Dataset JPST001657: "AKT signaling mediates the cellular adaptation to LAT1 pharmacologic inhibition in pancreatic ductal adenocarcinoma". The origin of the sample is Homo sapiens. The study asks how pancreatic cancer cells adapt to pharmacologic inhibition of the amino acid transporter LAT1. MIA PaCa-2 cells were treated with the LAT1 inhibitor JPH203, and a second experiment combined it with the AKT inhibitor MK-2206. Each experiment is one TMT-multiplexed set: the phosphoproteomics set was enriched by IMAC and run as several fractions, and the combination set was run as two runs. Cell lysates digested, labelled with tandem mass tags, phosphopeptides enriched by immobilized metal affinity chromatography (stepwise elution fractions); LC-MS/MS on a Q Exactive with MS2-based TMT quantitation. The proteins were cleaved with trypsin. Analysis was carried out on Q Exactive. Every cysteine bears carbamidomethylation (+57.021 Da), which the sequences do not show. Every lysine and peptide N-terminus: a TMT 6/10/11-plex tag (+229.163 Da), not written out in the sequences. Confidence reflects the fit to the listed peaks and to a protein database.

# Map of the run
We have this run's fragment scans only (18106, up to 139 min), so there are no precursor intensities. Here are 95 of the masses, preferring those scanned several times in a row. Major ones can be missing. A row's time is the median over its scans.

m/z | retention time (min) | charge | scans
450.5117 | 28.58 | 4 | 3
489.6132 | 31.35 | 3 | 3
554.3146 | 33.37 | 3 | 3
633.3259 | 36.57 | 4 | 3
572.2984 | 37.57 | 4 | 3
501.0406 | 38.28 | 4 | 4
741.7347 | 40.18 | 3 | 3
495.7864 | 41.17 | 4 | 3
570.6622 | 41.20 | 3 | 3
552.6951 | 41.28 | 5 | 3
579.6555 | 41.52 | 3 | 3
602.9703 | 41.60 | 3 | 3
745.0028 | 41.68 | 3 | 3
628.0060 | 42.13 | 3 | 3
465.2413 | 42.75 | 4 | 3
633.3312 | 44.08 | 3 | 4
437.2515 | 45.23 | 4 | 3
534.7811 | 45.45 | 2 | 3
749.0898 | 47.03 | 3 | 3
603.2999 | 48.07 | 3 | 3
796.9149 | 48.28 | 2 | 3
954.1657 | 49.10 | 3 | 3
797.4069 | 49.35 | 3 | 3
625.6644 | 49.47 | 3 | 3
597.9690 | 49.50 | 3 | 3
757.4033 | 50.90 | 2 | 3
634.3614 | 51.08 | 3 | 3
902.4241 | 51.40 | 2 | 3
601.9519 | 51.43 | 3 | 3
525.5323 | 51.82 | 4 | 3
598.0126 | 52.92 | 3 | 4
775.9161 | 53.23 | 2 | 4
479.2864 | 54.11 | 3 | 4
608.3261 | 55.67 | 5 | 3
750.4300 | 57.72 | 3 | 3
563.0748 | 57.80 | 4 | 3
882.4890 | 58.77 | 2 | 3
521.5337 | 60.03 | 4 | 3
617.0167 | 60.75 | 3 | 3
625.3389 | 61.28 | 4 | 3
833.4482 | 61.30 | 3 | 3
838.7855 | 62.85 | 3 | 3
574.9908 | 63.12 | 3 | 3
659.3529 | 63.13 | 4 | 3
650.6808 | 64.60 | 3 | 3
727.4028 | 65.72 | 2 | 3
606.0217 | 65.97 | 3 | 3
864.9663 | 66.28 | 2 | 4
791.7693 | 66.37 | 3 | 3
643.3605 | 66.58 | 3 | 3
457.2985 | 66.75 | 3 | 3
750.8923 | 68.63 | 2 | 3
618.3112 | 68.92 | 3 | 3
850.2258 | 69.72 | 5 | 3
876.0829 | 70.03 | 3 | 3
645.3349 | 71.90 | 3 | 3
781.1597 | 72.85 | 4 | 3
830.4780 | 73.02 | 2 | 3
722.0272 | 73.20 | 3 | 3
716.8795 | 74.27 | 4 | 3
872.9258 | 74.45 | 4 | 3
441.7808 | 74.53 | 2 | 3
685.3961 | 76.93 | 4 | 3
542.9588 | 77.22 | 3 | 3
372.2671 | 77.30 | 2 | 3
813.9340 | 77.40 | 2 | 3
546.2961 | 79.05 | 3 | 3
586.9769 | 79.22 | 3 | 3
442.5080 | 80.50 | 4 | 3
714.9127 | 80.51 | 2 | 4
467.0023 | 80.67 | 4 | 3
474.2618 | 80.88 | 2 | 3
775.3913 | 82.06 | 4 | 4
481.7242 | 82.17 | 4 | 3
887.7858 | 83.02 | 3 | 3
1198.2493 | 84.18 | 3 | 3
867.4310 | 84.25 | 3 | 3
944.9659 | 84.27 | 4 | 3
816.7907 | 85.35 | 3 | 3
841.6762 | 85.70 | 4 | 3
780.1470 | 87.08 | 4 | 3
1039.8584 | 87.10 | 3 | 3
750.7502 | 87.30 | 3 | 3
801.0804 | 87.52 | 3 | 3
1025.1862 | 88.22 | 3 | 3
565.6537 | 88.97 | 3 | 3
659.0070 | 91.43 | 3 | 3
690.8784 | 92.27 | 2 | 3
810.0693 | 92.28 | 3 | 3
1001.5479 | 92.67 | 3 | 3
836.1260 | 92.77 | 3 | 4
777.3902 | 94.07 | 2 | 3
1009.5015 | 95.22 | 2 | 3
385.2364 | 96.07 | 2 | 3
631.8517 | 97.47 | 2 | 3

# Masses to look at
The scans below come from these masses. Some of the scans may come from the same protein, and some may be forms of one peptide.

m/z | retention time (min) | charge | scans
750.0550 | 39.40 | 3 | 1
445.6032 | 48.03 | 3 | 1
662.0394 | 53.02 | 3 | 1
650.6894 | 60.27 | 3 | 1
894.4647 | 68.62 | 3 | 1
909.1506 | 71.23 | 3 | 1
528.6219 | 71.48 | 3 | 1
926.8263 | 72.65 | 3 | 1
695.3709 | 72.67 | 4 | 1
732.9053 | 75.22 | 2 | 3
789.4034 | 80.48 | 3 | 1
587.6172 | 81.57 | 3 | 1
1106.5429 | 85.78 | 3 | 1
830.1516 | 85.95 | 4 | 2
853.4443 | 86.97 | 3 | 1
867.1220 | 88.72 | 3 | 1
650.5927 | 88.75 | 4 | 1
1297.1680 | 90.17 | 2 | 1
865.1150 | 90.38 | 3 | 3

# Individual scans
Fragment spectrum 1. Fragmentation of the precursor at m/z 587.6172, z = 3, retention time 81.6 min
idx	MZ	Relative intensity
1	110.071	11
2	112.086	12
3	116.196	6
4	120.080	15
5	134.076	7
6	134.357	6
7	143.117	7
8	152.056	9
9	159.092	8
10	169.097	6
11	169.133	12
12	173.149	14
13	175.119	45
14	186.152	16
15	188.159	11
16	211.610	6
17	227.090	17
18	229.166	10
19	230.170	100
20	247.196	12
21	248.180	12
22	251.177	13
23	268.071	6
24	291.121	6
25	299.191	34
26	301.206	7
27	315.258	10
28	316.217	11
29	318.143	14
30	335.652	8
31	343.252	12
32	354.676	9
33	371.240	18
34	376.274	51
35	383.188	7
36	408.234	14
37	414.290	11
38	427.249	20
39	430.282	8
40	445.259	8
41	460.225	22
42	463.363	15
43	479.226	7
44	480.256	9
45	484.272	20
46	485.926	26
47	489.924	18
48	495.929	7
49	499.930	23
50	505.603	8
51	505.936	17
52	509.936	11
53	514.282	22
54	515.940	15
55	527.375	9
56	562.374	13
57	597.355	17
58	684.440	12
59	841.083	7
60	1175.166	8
Call: unassigned

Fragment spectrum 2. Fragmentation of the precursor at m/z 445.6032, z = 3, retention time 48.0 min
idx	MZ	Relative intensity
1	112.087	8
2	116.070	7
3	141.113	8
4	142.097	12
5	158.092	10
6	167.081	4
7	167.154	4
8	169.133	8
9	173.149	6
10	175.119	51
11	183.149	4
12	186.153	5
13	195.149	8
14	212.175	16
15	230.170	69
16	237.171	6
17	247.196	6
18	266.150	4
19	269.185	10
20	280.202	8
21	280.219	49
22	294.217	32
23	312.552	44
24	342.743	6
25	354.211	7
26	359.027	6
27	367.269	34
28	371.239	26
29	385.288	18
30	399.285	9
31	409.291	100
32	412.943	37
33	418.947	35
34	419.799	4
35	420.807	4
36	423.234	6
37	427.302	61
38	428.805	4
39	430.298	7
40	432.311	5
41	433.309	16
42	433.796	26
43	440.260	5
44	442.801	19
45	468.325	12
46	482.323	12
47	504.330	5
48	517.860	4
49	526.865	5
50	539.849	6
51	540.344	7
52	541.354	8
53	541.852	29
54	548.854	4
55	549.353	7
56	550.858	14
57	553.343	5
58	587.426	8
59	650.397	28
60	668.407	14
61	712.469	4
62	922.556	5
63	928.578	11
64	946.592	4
Call: KPLS[Phospho]PVR (almost certain, 99%)
Source protein: Exonuclease 1 (EXO1, Q9UQ84)
Ion assignments:
| m/z | ion |
|---|---|
| 112.087 | R-NH3 immonium |
| 158.092 | y1-NH3 |
| 175.119 | y1 |
| 230.170 | whole tag |
| 294.217 | b1++ |
| 342.743 | b2++ |
| 354.211 | y3-NH3 |
| 371.239 | y3 |
| 399.285 | b3++ |
| 412.943 | parent-H3PO4+++ |
| 433.796 | b4-H3PO4++ |
| 440.260 | y4-H3PO4 |
| 482.323 | b5-H3PO4++ |
| 553.343 | y5-H3PO4 |
| 587.426 | b1 |
| 650.397 | y6-H3PO4 |

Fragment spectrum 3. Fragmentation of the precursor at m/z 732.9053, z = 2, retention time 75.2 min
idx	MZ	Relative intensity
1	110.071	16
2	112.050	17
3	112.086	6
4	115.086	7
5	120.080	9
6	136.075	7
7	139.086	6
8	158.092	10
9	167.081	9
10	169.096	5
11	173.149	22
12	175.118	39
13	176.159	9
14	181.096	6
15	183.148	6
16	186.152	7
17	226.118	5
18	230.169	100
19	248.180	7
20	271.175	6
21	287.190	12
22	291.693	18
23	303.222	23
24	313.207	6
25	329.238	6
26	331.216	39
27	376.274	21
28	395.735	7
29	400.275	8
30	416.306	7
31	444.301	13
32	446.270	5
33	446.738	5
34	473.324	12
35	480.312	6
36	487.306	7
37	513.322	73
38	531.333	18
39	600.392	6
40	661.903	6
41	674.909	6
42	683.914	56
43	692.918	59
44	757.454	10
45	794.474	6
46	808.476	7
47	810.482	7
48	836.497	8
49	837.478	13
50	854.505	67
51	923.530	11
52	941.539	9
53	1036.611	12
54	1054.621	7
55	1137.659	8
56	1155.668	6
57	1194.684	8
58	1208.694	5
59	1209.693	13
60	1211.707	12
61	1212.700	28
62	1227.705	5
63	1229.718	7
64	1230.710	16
Call: TIS[Phospho]PPTLGTLR (almost certain, 99%)
Source protein: Exonuclease 1 (EXO1, Q9UQ84)
Ion assignments:
| m/z | ion |
|---|---|
| 112.086 | R-NH3 immonium |
| 158.092 | y1-NH3 |
| 175.118 | y1 |
| 230.169 | whole tag |
| 271.175 | y2-NH3 |
| 303.222 | a1 |
| 331.216 | b1 |
| 416.306 | a2 |
| 444.301 | b2 |
| 446.270 | y4 |
| 513.322 | b3-H3PO4 |
| 683.914 | parent-H3PO4++ |
| 757.454 | y7 |
| 808.476 | b6-H3PO4 |
| 836.497 | y8-H2O |
| 837.478 | y8-NH3 |
| 854.505 | y8 |
| 923.530 | y9-H3PO4 |
| 1036.611 | y10-H3PO4 |

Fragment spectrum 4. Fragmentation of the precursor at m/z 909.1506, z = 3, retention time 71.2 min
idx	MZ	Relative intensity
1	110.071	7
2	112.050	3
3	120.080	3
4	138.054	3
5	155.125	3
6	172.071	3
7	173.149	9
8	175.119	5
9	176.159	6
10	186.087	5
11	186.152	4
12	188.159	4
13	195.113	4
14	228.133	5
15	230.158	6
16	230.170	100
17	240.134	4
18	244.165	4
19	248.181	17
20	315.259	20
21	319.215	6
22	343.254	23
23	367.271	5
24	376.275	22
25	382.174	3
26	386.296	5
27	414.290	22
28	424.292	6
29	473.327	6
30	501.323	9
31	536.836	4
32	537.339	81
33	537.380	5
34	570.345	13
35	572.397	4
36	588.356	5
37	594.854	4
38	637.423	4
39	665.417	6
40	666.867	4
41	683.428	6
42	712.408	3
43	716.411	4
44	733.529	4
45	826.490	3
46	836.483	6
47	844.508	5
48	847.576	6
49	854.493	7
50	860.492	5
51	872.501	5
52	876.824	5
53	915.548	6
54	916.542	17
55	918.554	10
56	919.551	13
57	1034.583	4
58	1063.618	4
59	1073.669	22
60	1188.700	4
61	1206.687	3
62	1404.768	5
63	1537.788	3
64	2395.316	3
Call: LASSLGNLNAAT[Phospho]DDPENKK (more likely than not, 65%); or LASS[Phospho]LGNLNAATDDPENKK (less likely, 35%)
The fragments leave the site open.
Source protein: Dual specificity protein phosphatase CDC14A (CDC14A, Q9UNH5)
Ion assignments under the best match:
| m/z | ion |
|---|---|
| 172.071 | internal GN |
| 186.087 | internal NA |
| 228.133 | internal NL |
| 230.170 | whole tag |
| 315.259 | a1 |
| 343.254 | b1 |
| 367.271 | y2++ |
| 376.275 | y1 |
| 386.296 | a2 |
| 414.290 | b2 |
| 424.292 | y3++ |
| 473.327 | a3 |
| 501.323 | b3 |
| 537.339 | y5++ |
| 570.345 | b4-H2O |
| 588.356 | b4 |
| 594.854 | y6++ |
| 683.428 | b5-H2O |
| 733.529 | y2 |
| 844.508 | a7 |
| 847.576 | y3 |
| 854.493 | b7-H2O |
| 872.501 | b7 |
| 1073.669 | y5 |
| 1188.700 | y6 |

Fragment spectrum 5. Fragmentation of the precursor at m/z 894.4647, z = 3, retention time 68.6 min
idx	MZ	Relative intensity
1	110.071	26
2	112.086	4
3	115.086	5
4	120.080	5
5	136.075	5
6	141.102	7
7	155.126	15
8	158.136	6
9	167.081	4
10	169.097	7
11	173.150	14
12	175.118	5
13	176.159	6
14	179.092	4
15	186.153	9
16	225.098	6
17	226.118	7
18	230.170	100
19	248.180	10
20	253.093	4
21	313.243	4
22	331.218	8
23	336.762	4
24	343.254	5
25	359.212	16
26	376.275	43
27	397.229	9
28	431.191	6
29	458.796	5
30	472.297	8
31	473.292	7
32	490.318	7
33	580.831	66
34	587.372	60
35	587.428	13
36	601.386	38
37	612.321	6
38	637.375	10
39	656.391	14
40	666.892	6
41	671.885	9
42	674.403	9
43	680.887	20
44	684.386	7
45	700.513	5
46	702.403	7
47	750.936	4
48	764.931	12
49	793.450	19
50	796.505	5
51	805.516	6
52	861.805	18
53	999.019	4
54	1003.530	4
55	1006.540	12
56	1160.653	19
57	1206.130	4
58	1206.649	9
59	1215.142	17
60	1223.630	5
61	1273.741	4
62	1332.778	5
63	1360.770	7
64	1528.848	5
Call: ELSKEDLSPAFDHS[Phospho]PNK (almost certain, 99%)
Source protein: Tyrosine-protein phosphatase non-receptor type 2 (PTPN2, P17706)
Ion assignments:
| m/z | ion |
|---|---|
| 110.071 | H immonium |
| 120.080 | F immonium |
| 141.102 | internal PA-CO |
| 169.097 | internal PA |
| 225.098 | internal DH-CO |
| 230.170 | whole tag |
| 253.093 | internal DH |
| 331.218 | a1 |
| 359.212 | b1 |
| 376.275 | y1 |
| 397.229 | y5-H3PO4++ |
| 431.191 | internal PAFD |
| 458.796 | b4++ |
| 472.297 | b2 |
| 473.292 | y2-NH3 |
| 490.318 | y2 |
| 580.831 | b6++ |
| 587.372 | y3 |
| 612.321 | y9-H3PO4++ |
| 637.375 | b7++ |
| 656.391 | y4-H3PO4 |
| 671.885 | b8-H2O++ |
| 680.887 | b8++ |
| 764.931 | b10++ |
| 793.450 | y5-H3PO4 |
| 861.805 | parent-H3PO4+++ |
| 999.019 | b14-H3PO4++ |
| 1160.653 | b6 |
| 1223.630 | y9-H3PO4 |
| 1273.741 | b7 |
| 1332.778 | a8 |
| 1360.770 | b8 |
| 1528.848 | b10 |

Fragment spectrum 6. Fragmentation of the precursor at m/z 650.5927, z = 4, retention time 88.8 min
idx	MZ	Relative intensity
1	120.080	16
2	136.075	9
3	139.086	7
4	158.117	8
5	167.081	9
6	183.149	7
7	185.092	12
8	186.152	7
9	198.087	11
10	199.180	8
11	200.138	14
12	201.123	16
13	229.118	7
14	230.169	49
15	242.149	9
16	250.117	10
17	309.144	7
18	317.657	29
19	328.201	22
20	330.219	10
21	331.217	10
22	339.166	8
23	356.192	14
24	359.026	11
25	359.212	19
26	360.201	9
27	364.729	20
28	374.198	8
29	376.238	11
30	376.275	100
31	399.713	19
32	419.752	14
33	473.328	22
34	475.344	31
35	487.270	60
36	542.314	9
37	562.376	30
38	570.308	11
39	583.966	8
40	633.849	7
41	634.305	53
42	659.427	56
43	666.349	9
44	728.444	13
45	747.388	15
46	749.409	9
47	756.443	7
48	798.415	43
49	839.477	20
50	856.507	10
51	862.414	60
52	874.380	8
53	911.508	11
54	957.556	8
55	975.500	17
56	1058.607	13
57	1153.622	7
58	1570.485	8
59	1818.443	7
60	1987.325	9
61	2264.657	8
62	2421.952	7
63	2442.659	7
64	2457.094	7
Call: EQM[Oxidation]IDLQNLLTTQS[Phospho]PSVK (almost certain, 99%)
Source protein: U3 small nucleolar RNA-associated protein 14 homolog A (UTP14A, Q9BVJ6)
Ion assignments:
| m/z | ion |
|---|---|
| 167.081 | internal PS-H2O |
| 185.092 | internal PS |
| 201.123 | internal ID-CO |
| 229.118 | internal ID |
| 230.169 | whole tag |
| 242.149 | internal LQ |
| 330.219 | y4++ |
| 331.217 | a1 |
| 356.192 | internal LQN |
| 359.212 | b1 |
| 364.729 | y5-H3PO4++ |
| 376.275 | y1 |
| 475.344 | y2 |
| 487.270 | b2 |
| 562.376 | y3 |
| 570.308 | b3-CH4SO |
| 634.305 | b3 |
| 659.427 | y4 |
| 728.444 | y5-H3PO4 |
| 747.388 | b4 |
| 798.415 | b5-CH4SO |
| 856.507 | y6-H3PO4 |
| 862.414 | b5 |
| 957.556 | y7-H3PO4 |
| 975.500 | b6 |
| 1058.607 | y8-H3PO4 |

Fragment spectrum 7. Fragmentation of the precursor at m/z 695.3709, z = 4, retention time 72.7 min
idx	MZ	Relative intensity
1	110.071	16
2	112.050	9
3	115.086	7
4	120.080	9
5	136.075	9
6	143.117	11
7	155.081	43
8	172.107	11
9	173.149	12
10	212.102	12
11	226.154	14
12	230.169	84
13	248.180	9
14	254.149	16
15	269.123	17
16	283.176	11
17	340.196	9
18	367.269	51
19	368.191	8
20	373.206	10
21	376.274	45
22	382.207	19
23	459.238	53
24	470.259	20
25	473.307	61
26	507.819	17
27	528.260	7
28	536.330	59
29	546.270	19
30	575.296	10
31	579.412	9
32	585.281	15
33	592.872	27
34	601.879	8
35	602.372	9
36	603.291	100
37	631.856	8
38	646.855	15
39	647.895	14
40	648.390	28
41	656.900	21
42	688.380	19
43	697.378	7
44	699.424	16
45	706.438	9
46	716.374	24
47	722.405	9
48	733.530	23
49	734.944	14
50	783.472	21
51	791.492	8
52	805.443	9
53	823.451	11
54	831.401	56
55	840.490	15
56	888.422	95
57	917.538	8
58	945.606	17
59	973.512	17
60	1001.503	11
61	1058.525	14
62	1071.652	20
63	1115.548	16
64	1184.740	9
Call: GGDSGLDGLGGPGVQLGS[Phospho]PDKK (almost certain, 99%)
Source protein: Pygopus homolog 1 (PYGO1, Q9Y3Y4)
Ion assignments:
| m/z | ion |
|---|---|
| 155.081 | internal GP |
| 212.102 | internal GGP |
| 230.169 | whole tag |
| 254.149 | internal PGV |
| 269.123 | internal GGPG |
| 367.269 | y2++ |
| 376.274 | y1 |
| 382.207 | internal PGVQ |
| 459.238 | b3 |
| 473.307 | y4++ |
| 507.819 | y5-H3PO4++ |
| 528.260 | b4-H2O |
| 536.330 | y6-H3PO4++ |
| 546.270 | b4 |
| 575.296 | a5 |
| 585.281 | b5-H2O |
| 592.872 | y7-H3PO4++ |
| 603.291 | b5 |
| 656.900 | y8-H3PO4++ |
| 688.380 | a6 |
| 697.378 | y8-NH3++ |
| 706.438 | y9-H3PO4++ |
| 716.374 | b6 |
| 733.530 | y2 |
| 734.944 | y10-H3PO4++ |
| 783.472 | y11-H3PO4++ |
| 823.451 | y11-H2O++ |
| 831.401 | b7 |
| 840.490 | y13-H3PO4++ |
| 888.422 | b8 |
| 945.606 | y4 |
| 973.512 | a9 |
| 1001.503 | b9 |
| 1058.525 | b10 |
| 1071.652 | y6-H3PO4 |
| 1115.548 | b11 |
| 1184.740 | y7-H3PO4 |

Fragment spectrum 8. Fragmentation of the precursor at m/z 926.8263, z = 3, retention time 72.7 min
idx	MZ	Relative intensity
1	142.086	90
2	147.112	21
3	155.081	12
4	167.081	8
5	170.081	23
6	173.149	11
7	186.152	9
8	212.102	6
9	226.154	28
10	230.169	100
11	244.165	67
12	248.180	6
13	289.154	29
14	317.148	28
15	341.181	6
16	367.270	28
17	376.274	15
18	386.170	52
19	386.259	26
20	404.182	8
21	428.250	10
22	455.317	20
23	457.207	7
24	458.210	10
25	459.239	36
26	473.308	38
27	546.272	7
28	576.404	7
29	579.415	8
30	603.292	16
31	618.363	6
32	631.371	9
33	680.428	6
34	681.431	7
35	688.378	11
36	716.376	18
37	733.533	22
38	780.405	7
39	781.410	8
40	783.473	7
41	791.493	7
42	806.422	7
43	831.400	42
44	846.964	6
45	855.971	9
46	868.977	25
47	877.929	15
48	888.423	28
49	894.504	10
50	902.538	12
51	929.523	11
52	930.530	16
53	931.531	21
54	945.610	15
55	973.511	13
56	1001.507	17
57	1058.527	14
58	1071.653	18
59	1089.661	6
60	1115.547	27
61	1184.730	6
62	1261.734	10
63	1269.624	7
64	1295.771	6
Same neutral mass as scan 7, at another charge and at about the same time. Recurring here: scan 7's b9, b10, b11, y1, y2, y2++, y4 and y4++.
Call: GGDSGLDGLGGPGVQLGS[Phospho]PDKK (almost certain, 99%)
Source protein: Pygopus homolog 1 (PYGO1, Q9Y3Y4)
Ion assignments:
| m/z | ion |
|---|---|
| 212.102 | internal GGP |
| 230.169 | whole tag |
| 367.270 | y2++ |
| 376.274 | y1 |
| 459.239 | b3 |
| 473.308 | y4++ |
| 546.272 | b4 |
| 603.292 | b5 |
| 688.378 | a6 |
| 716.376 | b6 |
| 733.533 | y2 |
| 783.473 | y11-H3PO4++ |
| 831.400 | b7 |
| 888.423 | b8 |
| 945.610 | y4 |
| 973.511 | a9 |
| 1001.507 | b9 |
| 1058.527 | b10 |
| 1071.653 | y6-H3PO4 |
| 1115.547 | b11 |
| 1184.730 | y7-H3PO4 |
| 1269.624 | b13 |

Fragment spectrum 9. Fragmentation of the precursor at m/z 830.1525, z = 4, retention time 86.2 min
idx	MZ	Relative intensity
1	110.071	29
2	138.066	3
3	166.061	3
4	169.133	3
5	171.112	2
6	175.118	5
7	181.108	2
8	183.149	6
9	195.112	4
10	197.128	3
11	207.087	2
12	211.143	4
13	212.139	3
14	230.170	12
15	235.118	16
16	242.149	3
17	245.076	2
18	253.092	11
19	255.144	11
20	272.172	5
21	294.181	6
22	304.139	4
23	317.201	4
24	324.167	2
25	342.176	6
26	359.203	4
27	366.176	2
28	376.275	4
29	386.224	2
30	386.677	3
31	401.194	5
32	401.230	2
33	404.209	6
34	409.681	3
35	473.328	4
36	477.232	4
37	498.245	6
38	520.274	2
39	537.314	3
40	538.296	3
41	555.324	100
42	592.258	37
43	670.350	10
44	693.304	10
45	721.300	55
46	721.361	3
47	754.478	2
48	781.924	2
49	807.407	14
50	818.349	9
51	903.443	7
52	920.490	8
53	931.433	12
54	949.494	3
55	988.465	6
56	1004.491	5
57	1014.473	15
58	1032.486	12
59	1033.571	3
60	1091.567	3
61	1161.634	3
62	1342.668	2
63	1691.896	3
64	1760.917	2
Call: SCDEPLTPPPHS[Phospho]PTSMLQLIHDPVSPR (more likely than not, 70%); or SCDEPLTPPPHSPTS[Phospho]MLQLIHDPVSPR (less likely, 15%); or SCDEPLTPPPHSPT[Phospho]SMLQLIHDPVSPR (less likely, 10%)
The fragments leave the site open.
Source protein: Lysine-specific demethylase 2A (KDM2A, Q9Y2K7)
Ion assignments under the best match:
| m/z | ion |
|---|---|
| 110.071 | H immonium |
| 169.133 | internal PV-CO |
| 175.118 | y1 |
| 183.149 | internal PL-CO |
| 195.112 | internal PP |
| 197.128 | internal PV |
| 211.143 | internal PL |
| 230.170 | whole tag |
| 235.118 | internal PH |
| 242.149 | internal LQ |
| 245.076 | internal DE |
| 253.092 | internal HD |
| 255.144 | y2-NH3 |
| 272.172 | y2 |
| 317.201 | b1 |
| 342.176 | y3-NH3 |
| 359.203 | y3 |
| 366.176 | internal IHD |
| 404.209 | y7++ |
| 477.232 | b2 |
| 537.314 | y5-H2O |
| 538.296 | y5-NH3 |
| 555.324 | y5 |
| 592.258 | b3 |
| 670.350 | y6 |
| 693.304 | a4 |
| 721.300 | b4 |
| 807.407 | y7 |
| 818.349 | b5 |
| 903.443 | a6 |
| 920.490 | y8 |
| 931.433 | b6 |
| 1004.491 | a7 |
| 1014.473 | b7-H2O |
| 1032.486 | b7 |
| 1033.571 | y9 |
| 1161.634 | y10 |

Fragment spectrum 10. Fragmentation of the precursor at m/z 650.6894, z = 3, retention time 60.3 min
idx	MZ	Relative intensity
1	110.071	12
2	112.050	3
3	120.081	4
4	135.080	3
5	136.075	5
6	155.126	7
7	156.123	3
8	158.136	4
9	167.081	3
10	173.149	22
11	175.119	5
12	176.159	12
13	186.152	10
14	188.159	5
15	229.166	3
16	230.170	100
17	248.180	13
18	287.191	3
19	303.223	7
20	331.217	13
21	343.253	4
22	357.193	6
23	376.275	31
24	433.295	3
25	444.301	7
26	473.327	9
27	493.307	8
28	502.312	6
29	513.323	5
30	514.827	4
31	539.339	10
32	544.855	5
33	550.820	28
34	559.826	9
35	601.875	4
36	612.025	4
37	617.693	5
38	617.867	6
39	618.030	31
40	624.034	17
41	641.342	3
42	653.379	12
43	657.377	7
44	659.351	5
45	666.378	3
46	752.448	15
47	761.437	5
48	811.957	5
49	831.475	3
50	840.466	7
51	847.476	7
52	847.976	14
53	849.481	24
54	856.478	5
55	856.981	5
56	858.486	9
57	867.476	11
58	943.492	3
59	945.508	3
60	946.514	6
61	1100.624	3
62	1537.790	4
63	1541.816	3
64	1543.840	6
Call: TLS[Phospho]KDDVNYK (almost certain, 99%)
Source protein: Phosphatidylserine synthase 1 (PTDSS1, P48651)
Ion assignments:
| m/z | ion |
|---|---|
| 136.075 | Y immonium |
| 230.170 | whole tag |
| 303.223 | a1 |
| 331.217 | b1 |
| 376.275 | y1 |
| 444.301 | b2 |
| 493.307 | b5-H3PO4++ |
| 513.323 | b3-H3PO4 |
| 539.339 | y2 |
| 550.820 | b6-H3PO4++ |
| 618.030 | parent-H3PO4+++ |
| 653.379 | y3 |
| 657.377 | b8-H3PO4++ |
| 752.448 | y4 |
| 761.437 | y9-H3PO4++ |
| 867.476 | y5 |
| 1100.624 | b6-H3PO4 |

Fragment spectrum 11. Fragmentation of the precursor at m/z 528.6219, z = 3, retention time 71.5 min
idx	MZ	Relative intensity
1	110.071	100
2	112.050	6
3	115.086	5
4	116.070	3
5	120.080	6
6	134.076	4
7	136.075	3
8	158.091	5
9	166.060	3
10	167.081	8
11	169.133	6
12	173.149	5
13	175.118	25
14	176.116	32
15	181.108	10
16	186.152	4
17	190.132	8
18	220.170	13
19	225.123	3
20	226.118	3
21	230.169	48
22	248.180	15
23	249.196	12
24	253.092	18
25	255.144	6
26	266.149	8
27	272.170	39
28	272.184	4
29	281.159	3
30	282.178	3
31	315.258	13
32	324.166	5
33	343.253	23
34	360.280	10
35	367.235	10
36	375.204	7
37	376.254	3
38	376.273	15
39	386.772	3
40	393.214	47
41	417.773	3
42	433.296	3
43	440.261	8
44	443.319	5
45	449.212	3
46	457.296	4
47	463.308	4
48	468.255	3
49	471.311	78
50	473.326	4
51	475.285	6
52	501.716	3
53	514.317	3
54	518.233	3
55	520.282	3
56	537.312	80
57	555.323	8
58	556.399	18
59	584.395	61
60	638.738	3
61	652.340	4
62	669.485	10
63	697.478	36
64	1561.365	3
Call: LQLIHDPVS[Phospho]PR (almost certain, 99%)
Source protein: Lysine-specific demethylase 2A (KDM2A, Q9Y2K7)
Ion assignments:
| m/z | ion |
|---|---|
| 110.071 | H immonium |
| 158.091 | y1-NH3 |
| 175.118 | y1 |
| 230.169 | whole tag |
| 253.092 | internal HD |
| 255.144 | y2-NH3 |
| 272.170 | y2 |
| 315.258 | a1 |
| 343.253 | b1 |
| 417.773 | b5++ |
| 440.261 | y4-H3PO4 |
| 443.319 | a2 |
| 449.212 | internal HDPV |
| 471.311 | b2 |
| 475.285 | b6++ |
| 537.312 | y5-H3PO4 |
| 556.399 | a3 |
| 584.395 | b3 |
| 652.340 | y6-H3PO4 |
| 669.485 | a4 |
| 697.478 | b4 |

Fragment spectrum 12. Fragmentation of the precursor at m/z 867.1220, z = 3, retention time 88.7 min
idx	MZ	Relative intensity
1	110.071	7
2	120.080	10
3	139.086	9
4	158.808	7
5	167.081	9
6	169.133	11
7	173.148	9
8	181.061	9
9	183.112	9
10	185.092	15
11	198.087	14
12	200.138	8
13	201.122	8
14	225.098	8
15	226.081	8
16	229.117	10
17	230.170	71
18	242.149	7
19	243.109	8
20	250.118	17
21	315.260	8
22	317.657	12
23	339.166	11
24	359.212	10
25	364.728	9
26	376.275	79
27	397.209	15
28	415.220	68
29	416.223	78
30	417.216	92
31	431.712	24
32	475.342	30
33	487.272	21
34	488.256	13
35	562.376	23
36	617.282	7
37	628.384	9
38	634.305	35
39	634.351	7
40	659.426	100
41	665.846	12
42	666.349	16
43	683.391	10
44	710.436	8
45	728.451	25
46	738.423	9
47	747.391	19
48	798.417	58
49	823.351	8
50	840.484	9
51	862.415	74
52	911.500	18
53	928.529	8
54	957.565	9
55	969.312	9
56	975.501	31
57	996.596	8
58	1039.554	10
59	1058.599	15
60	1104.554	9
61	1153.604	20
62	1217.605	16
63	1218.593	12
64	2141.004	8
The same neutral mass as scan 6, at another charge and at about the same time. Shared peaks include that scan's b3, b4, b5, b6, y1, y2, y3 and y4.
Call: EQM[Oxidation]IDLQNLLTTQS[Phospho]PSVK (almost certain, 99%)
Source protein: U3 small nucleolar RNA-associated protein 14 homolog A (UTP14A, Q9BVJ6)
Ion assignments:
| m/z | ion |
|---|---|
| 230.170 | whole tag |
| 359.212 | b1 |
| 364.728 | y5-H3PO4++ |
| 376.275 | y1 |
| 475.342 | y2 |
| 487.272 | b2 |
| 562.376 | y3 |
| 617.282 | b3-NH3 |
| 634.305 | b3 |
| 659.426 | y4 |
| 683.391 | b4-CH4SO |
| 728.451 | y5-H3PO4 |
| 747.391 | b4 |
| 798.417 | b5-CH4SO |
| 862.415 | b5 |
| 911.500 | b6-CH4SO |
| 975.501 | b6 |
| 1039.554 | b7-CH4SO |
| 1058.599 | y8-H3PO4 |
| 1153.604 | b8-CH4SO |
| 1217.605 | b8 |

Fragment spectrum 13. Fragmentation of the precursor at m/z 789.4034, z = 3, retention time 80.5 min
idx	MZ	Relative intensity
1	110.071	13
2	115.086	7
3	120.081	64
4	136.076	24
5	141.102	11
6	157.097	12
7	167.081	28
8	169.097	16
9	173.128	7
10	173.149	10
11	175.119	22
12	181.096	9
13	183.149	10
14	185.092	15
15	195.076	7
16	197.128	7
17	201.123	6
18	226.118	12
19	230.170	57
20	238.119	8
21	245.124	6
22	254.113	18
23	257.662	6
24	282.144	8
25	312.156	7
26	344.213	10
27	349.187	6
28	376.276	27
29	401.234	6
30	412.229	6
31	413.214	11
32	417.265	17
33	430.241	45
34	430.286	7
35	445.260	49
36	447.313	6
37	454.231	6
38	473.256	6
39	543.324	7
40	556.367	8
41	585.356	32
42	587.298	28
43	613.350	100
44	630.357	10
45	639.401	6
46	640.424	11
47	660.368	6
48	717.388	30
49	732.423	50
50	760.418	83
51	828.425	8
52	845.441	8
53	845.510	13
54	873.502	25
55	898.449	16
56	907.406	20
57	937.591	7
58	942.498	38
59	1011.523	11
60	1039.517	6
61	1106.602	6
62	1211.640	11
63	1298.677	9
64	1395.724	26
Call: GGTPAFLPSSLS[Phospho]PQSSLPASR (highly likely, 90%); or GGTPAFLPSS[Phospho]LSPQSSLPASR (less likely, 5%)
The fragments leave the site open.
Source protein: PDZ and LIM domain protein 2 (PDLIM2, Q96JY6)
Ion assignments under the best match:
| m/z | ion |
|---|---|
| 120.081 | F immonium |
| 141.102 | internal PA-CO |
| 157.097 | internal PS-CO |
| 167.081 | internal PS-H2O |
| 169.097 | internal PA |
| 173.128 | internal SL-CO |
| 175.119 | y1 |
| 185.092 | internal PS |
| 201.123 | internal SL |
| 226.118 | internal PQ |
| 230.170 | whole tag |
| 245.124 | y2-NH3 |
| 344.213 | b2 |
| 412.229 | y4-H2O |
| 413.214 | y4-NH3 |
| 417.265 | a3 |
| 430.241 | y4 |
| 445.260 | b3 |
| 543.324 | y5 |
| 585.356 | a5 |
| 613.350 | b5 |
| 630.357 | y6 |
| 717.388 | y7 |
| 732.423 | a6 |
| 760.418 | b6 |
| 828.425 | y8-NH3 |
| 845.441 | y8 |
| 845.510 | a7 |
| 873.502 | b7 |
| 942.498 | y9 |
| 1011.523 | y10-H3PO4 |
| 1211.640 | y12-H3PO4 |
| 1298.677 | y13-H3PO4 |
| 1395.724 | y14-H3PO4 |

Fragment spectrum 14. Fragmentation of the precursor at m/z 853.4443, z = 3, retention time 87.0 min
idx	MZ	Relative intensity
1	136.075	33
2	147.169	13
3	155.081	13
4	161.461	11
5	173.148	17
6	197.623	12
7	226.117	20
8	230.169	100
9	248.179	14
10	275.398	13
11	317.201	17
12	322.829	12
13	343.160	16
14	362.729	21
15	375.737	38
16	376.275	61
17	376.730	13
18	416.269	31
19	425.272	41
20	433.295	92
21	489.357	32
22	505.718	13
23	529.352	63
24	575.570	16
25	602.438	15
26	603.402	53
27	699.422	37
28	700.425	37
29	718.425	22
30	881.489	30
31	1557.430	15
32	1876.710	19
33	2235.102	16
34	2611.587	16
Call: SVLTS[Phospho]PVANGVNLDYDGLGK with an M+1 precursor (about even, 40%); or SVLT[Phospho]SPVAN[Deamidated]GVNLDYDGLGK (less likely, 35%); or SVLT[Phospho]SPVANGVN[Deamidated]LDYDGLGK (less likely, 10%); or SVLT[Phospho]SPVANGVNLDYDGLGK with an M+1 precursor (less likely, 5%)
Source protein: Lysine-specific demethylase 2A (KDM2A, Q9Y2K7)
Ion assignments under the best match:
| m/z | ion |
|---|---|
| 136.075 | Y immonium |
| 230.169 | whole tag |
| 317.201 | b1 |
| 343.160 | internal NLD |
| 376.275 | y1 |
| 416.269 | b2 |
| 433.295 | y2 |
| 529.352 | b3 |
| 603.402 | y4 |
| 699.422 | b5-H3PO4 |
| 700.425 | b5-H3PO4 isotope |
| 718.425 | y5 |
| 881.489 | y6 |

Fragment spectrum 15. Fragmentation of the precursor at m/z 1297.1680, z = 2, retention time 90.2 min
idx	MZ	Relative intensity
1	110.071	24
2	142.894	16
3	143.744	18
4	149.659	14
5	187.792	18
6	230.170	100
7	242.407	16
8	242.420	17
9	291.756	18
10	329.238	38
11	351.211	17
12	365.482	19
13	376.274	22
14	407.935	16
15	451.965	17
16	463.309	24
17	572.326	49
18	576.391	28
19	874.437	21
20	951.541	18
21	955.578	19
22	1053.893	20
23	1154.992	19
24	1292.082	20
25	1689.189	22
Call: VQDTSNT[Phospho]GLGEDIIHQLSK (about even, 55%); or VQDTS[Phospho]NTGLGEDIIHQLSK (less likely, 20%); or VQDT[Phospho]SNTGLGEDIIHQLSK (less likely, 10%)
The fragments leave the site open.
Source protein: WD repeat-containing protein 75 (WDR75, Q8IWA0)
Ion assignments under the best match:
| m/z | ion |
|---|---|
| 110.071 | H immonium |
| 230.170 | whole tag |
| 329.238 | b1 |
| 376.274 | y1 |
| 463.309 | y2 |
| 572.326 | b3 |
| 576.391 | y3 |
| 874.437 | b6 |

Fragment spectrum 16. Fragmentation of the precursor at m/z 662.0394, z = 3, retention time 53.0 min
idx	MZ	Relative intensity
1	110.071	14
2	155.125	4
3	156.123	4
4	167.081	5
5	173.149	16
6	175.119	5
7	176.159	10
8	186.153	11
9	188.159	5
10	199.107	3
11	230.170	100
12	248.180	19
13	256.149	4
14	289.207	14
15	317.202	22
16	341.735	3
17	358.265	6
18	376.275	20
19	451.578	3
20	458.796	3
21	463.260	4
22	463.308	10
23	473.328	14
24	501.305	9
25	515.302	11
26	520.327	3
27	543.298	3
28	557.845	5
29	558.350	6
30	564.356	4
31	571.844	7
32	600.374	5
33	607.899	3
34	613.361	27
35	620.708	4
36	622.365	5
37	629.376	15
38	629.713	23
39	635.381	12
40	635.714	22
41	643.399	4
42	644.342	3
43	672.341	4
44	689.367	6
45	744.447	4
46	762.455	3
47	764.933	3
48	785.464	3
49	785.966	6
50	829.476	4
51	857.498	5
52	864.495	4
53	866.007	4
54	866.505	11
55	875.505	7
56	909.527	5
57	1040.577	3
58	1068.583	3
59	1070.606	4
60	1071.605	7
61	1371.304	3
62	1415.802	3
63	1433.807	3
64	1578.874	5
Call: SPEEKLT[Phospho]PTSK (almost certain, 98%)
Source protein: WD repeat-containing protein 75 (WDR75, Q8IWA0)
Ion assignments:
| m/z | ion |
|---|---|
| 230.170 | whole tag |
| 289.207 | a1 |
| 317.202 | b1 |
| 358.265 | y1-H2O |
| 376.275 | y1 |
| 463.308 | y2 |
| 515.302 | b5++ |
| 543.298 | b3 |
| 564.356 | y3 |
| 571.844 | b6++ |
| 607.899 | y7-H3PO4++ |
| 613.361 | b7-H3PO4++ |
| 629.376 | parent-H3PO4+++ |
| 629.713 | parent-H3PO4+++ isotope |
| 643.399 | y4-H2O |
| 644.342 | a4 |
| 672.341 | b4 |
| 744.447 | y5-H3PO4 |
| 785.464 | y10-H3PO4++ |
| 785.966 | y10-H3PO4++ isotope |

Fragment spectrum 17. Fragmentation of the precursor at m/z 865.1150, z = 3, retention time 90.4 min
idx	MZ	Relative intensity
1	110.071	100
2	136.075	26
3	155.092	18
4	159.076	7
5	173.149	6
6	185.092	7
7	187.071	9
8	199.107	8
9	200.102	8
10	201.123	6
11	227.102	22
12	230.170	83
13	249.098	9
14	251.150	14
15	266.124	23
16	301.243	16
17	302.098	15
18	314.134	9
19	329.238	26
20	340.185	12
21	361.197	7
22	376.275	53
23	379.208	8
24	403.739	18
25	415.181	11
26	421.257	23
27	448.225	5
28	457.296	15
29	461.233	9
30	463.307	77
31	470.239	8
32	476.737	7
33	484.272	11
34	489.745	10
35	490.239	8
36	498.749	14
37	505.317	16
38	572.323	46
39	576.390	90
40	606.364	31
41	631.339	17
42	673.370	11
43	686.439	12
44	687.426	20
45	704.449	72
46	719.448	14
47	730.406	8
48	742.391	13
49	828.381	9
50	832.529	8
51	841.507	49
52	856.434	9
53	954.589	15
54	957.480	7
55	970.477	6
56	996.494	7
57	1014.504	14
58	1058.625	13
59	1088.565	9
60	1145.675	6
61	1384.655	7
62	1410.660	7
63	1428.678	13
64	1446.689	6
Call: VQDTS[Phospho]NTGLGEDIIHQLSK (more likely than not, 75%); or VQDTSNT[Phospho]GLGEDIIHQLSK (less likely, 20%)
The fragments leave the site open.
Source protein: WD repeat-containing protein 75 (WDR75, Q8IWA0)
Ion assignments under the best match:
| m/z | ion |
|---|---|
| 110.071 | H immonium |
| 159.076 | internal TG |
| 187.071 | internal GE |
| 201.123 | internal LS |
| 230.170 | whole tag |
| 251.150 | internal IH |
| 266.124 | internal HQ |
| 301.243 | a1 |
| 302.098 | internal GED |
| 329.238 | b1 |
| 376.275 | y1 |
| 379.208 | internal IHQ |
| 415.181 | internal LGED |
| 421.257 | y5++ |
| 457.296 | b2 |
| 463.307 | y2 |
| 572.323 | b3 |
| 576.390 | y3 |
| 673.370 | b4 |
| 686.439 | y4-H2O |
| 687.426 | y4-NH3 |
| 704.449 | y4 |
| 742.391 | b5-H3PO4 |
| 841.507 | y5 |
| 856.434 | b6-H3PO4 |
| 954.589 | y6 |
| 957.480 | b7-H3PO4 |
| 1014.504 | b8-H3PO4 |
| 1428.678 | b12-H3PO4 |

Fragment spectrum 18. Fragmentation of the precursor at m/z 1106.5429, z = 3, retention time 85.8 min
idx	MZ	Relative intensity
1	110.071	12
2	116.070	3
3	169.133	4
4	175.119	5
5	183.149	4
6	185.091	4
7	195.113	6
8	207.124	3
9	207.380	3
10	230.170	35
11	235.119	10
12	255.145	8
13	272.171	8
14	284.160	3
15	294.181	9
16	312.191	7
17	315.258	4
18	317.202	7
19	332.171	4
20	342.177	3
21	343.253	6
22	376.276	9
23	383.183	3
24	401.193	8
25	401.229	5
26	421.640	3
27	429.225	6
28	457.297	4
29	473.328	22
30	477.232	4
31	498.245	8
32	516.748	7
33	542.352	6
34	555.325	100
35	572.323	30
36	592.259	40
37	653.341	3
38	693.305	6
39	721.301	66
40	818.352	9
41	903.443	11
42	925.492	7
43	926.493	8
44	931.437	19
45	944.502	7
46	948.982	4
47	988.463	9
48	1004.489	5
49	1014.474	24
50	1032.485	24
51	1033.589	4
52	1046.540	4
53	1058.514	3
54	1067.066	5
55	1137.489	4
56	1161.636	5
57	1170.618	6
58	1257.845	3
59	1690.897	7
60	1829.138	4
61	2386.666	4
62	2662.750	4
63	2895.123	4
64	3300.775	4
Call: SCDEPLTPPPHS[Phospho]PTSMLQLIHDPVSPR (highly likely, 85%)
Source protein: Lysine-specific demethylase 2A (KDM2A, Q9Y2K7)
Ion assignments:
| m/z | ion |
|---|---|
| 110.071 | H immonium |
| 175.119 | y1 |
| 185.091 | internal SP |
| 195.113 | internal PP |
| 207.124 | internal PH-CO |
| 230.170 | whole tag |
| 235.119 | internal PH |
| 255.145 | y2-NH3 |
| 272.171 | y2 |
| 284.160 | internal PVS |
| 294.181 | internal PLT-H2O |
| 312.191 | internal PLT |
| 317.202 | b1 |
| 332.171 | internal PPH |
| 342.177 | y3-NH3 |
| 429.225 | internal PPPH |
| 477.232 | b2 |
| 555.325 | y5 |
| 592.259 | b3 |
| 693.305 | a4 |
| 721.301 | b4 |
| 818.352 | b5 |
| 903.443 | a6 |
| 931.437 | b6 |
| 948.982 | y17-H3PO4++ |
| 1004.489 | a7 |
| 1014.474 | b7-H2O |
| 1032.485 | b7 |
| 1161.636 | y10 |
| 1690.897 | y15 |

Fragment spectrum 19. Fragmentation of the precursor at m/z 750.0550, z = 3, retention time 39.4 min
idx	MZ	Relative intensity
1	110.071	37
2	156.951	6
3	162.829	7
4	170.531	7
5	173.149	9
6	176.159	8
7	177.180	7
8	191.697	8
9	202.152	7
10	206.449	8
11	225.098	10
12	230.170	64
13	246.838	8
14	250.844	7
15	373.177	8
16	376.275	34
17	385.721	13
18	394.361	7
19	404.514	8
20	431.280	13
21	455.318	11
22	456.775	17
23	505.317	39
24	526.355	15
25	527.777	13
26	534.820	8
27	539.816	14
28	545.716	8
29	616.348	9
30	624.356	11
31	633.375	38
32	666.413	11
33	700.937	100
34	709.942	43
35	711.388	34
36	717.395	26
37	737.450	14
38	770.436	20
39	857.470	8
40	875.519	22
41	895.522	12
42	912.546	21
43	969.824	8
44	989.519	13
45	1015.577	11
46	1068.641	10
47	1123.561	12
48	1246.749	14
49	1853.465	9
Call: SRPLATGPS[Phospho]SQSHQEK (more likely than not, 65%); or SRPLATGPSS[Phospho]QSHQEK (less likely, 25%)
The fragments leave the site open.
Source protein: BRCA1-A complex subunit RAP80 (UIMC1, Q96RL1)
Ion assignments under the best match:
| m/z | ion |
|---|---|
| 110.071 | H immonium |
| 230.170 | whole tag |
| 376.275 | y1 |
| 385.721 | y4++ |
| 456.775 | b7++ |
| 505.317 | y2 |
| 527.777 | y7-H2O++ |
| 539.816 | b9-H3PO4++ |
| 616.348 | y3-NH3 |
| 633.375 | y3 |
| 666.413 | b4-NH3 |
| 717.395 | parent-H3PO4+++ |
| 737.450 | b5-NH3 |
| 770.436 | y4 |
| 857.470 | y5 |
| 895.522 | b7-NH3 |
| 912.546 | b7 |

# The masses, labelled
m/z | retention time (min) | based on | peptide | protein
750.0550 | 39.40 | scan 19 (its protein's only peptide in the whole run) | SRPLATGPS[Phospho]SQSHQEK (site uncertain) | UIMC1 (rests on one peptide)
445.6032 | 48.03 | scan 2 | KPLS[Phospho]PVR | EXO1
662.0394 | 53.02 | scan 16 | SPEEKLT[Phospho]PTSK | WDR75
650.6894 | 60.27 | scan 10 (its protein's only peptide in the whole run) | TLS[Phospho]KDDVNYK | PTDSS1 (rests on one peptide)
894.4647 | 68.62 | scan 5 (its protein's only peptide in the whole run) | ELSKEDLSPAFDHS[Phospho]PNK | PTPN2 (rests on one peptide)
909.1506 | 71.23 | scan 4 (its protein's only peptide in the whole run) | LASSLGNLNAAT[Phospho]DDPENKK (site uncertain) | CDC14A (rests on one peptide)
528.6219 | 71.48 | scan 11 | LQLIHDPVS[Phospho]PR | KDM2A
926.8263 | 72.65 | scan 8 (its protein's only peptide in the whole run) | GGDSGLDGLGGPGVQLGS[Phospho]PDKK | PYGO1 (rests on one peptide)
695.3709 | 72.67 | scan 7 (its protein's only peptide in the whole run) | GGDSGLDGLGGPGVQLGS[Phospho]PDKK | PYGO1 (rests on one peptide)
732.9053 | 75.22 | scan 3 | TIS[Phospho]PPTLGTLR | EXO1
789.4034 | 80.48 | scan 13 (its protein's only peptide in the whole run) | GGTPAFLPSSLS[Phospho]PQSSLPASR (site uncertain) | PDLIM2 (rests on one peptide)
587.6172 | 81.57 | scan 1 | unlabelled | -
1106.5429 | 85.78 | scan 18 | SCDEPLTPPPHS[Phospho]PTSMLQLIHDPVSPR | KDM2A
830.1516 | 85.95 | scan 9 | SCDEPLTPPPHS[Phospho]PTSMLQLIHDPVSPR (site uncertain) | KDM2A
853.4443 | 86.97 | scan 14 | SVLTS[Phospho]PVANGVNLDYDGLGK with an M+1 precursor (modification uncertain) | KDM2A
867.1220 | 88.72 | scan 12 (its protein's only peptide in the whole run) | EQM[Oxidation]IDLQNLLTTQS[Phospho]PSVK | UTP14A (rests on one peptide)
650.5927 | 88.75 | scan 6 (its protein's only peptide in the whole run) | EQM[Oxidation]IDLQNLLTTQS[Phospho]PSVK | UTP14A (rests on one peptide)
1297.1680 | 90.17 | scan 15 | VQDTSNT[Phospho]GLGEDIIHQLSK (site uncertain) | WDR75
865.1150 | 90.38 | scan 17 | VQDTS[Phospho]NTGLGEDIIHQLSK (site uncertain) | WDR75

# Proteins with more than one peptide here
- Scans 2 and 3: 2 peptides of Exonuclease 1 (EXO1, Q9UQ84). These scans cover residues 596-606 and 812-818 of its 846 residues.
- Scans 9, 11, 14 and 18: 3 peptides of Lysine-specific demethylase 2A (KDM2A, Q9Y2K7). These scans cover residues 390-409 and 707-733 of its 1162 residues.
- Scans 15, 16 and 17: 2 peptides of WD repeat-containing protein 75 (WDR75, Q8IWA0). These scans cover residues 672-682 and 792-810 of its 830 residues.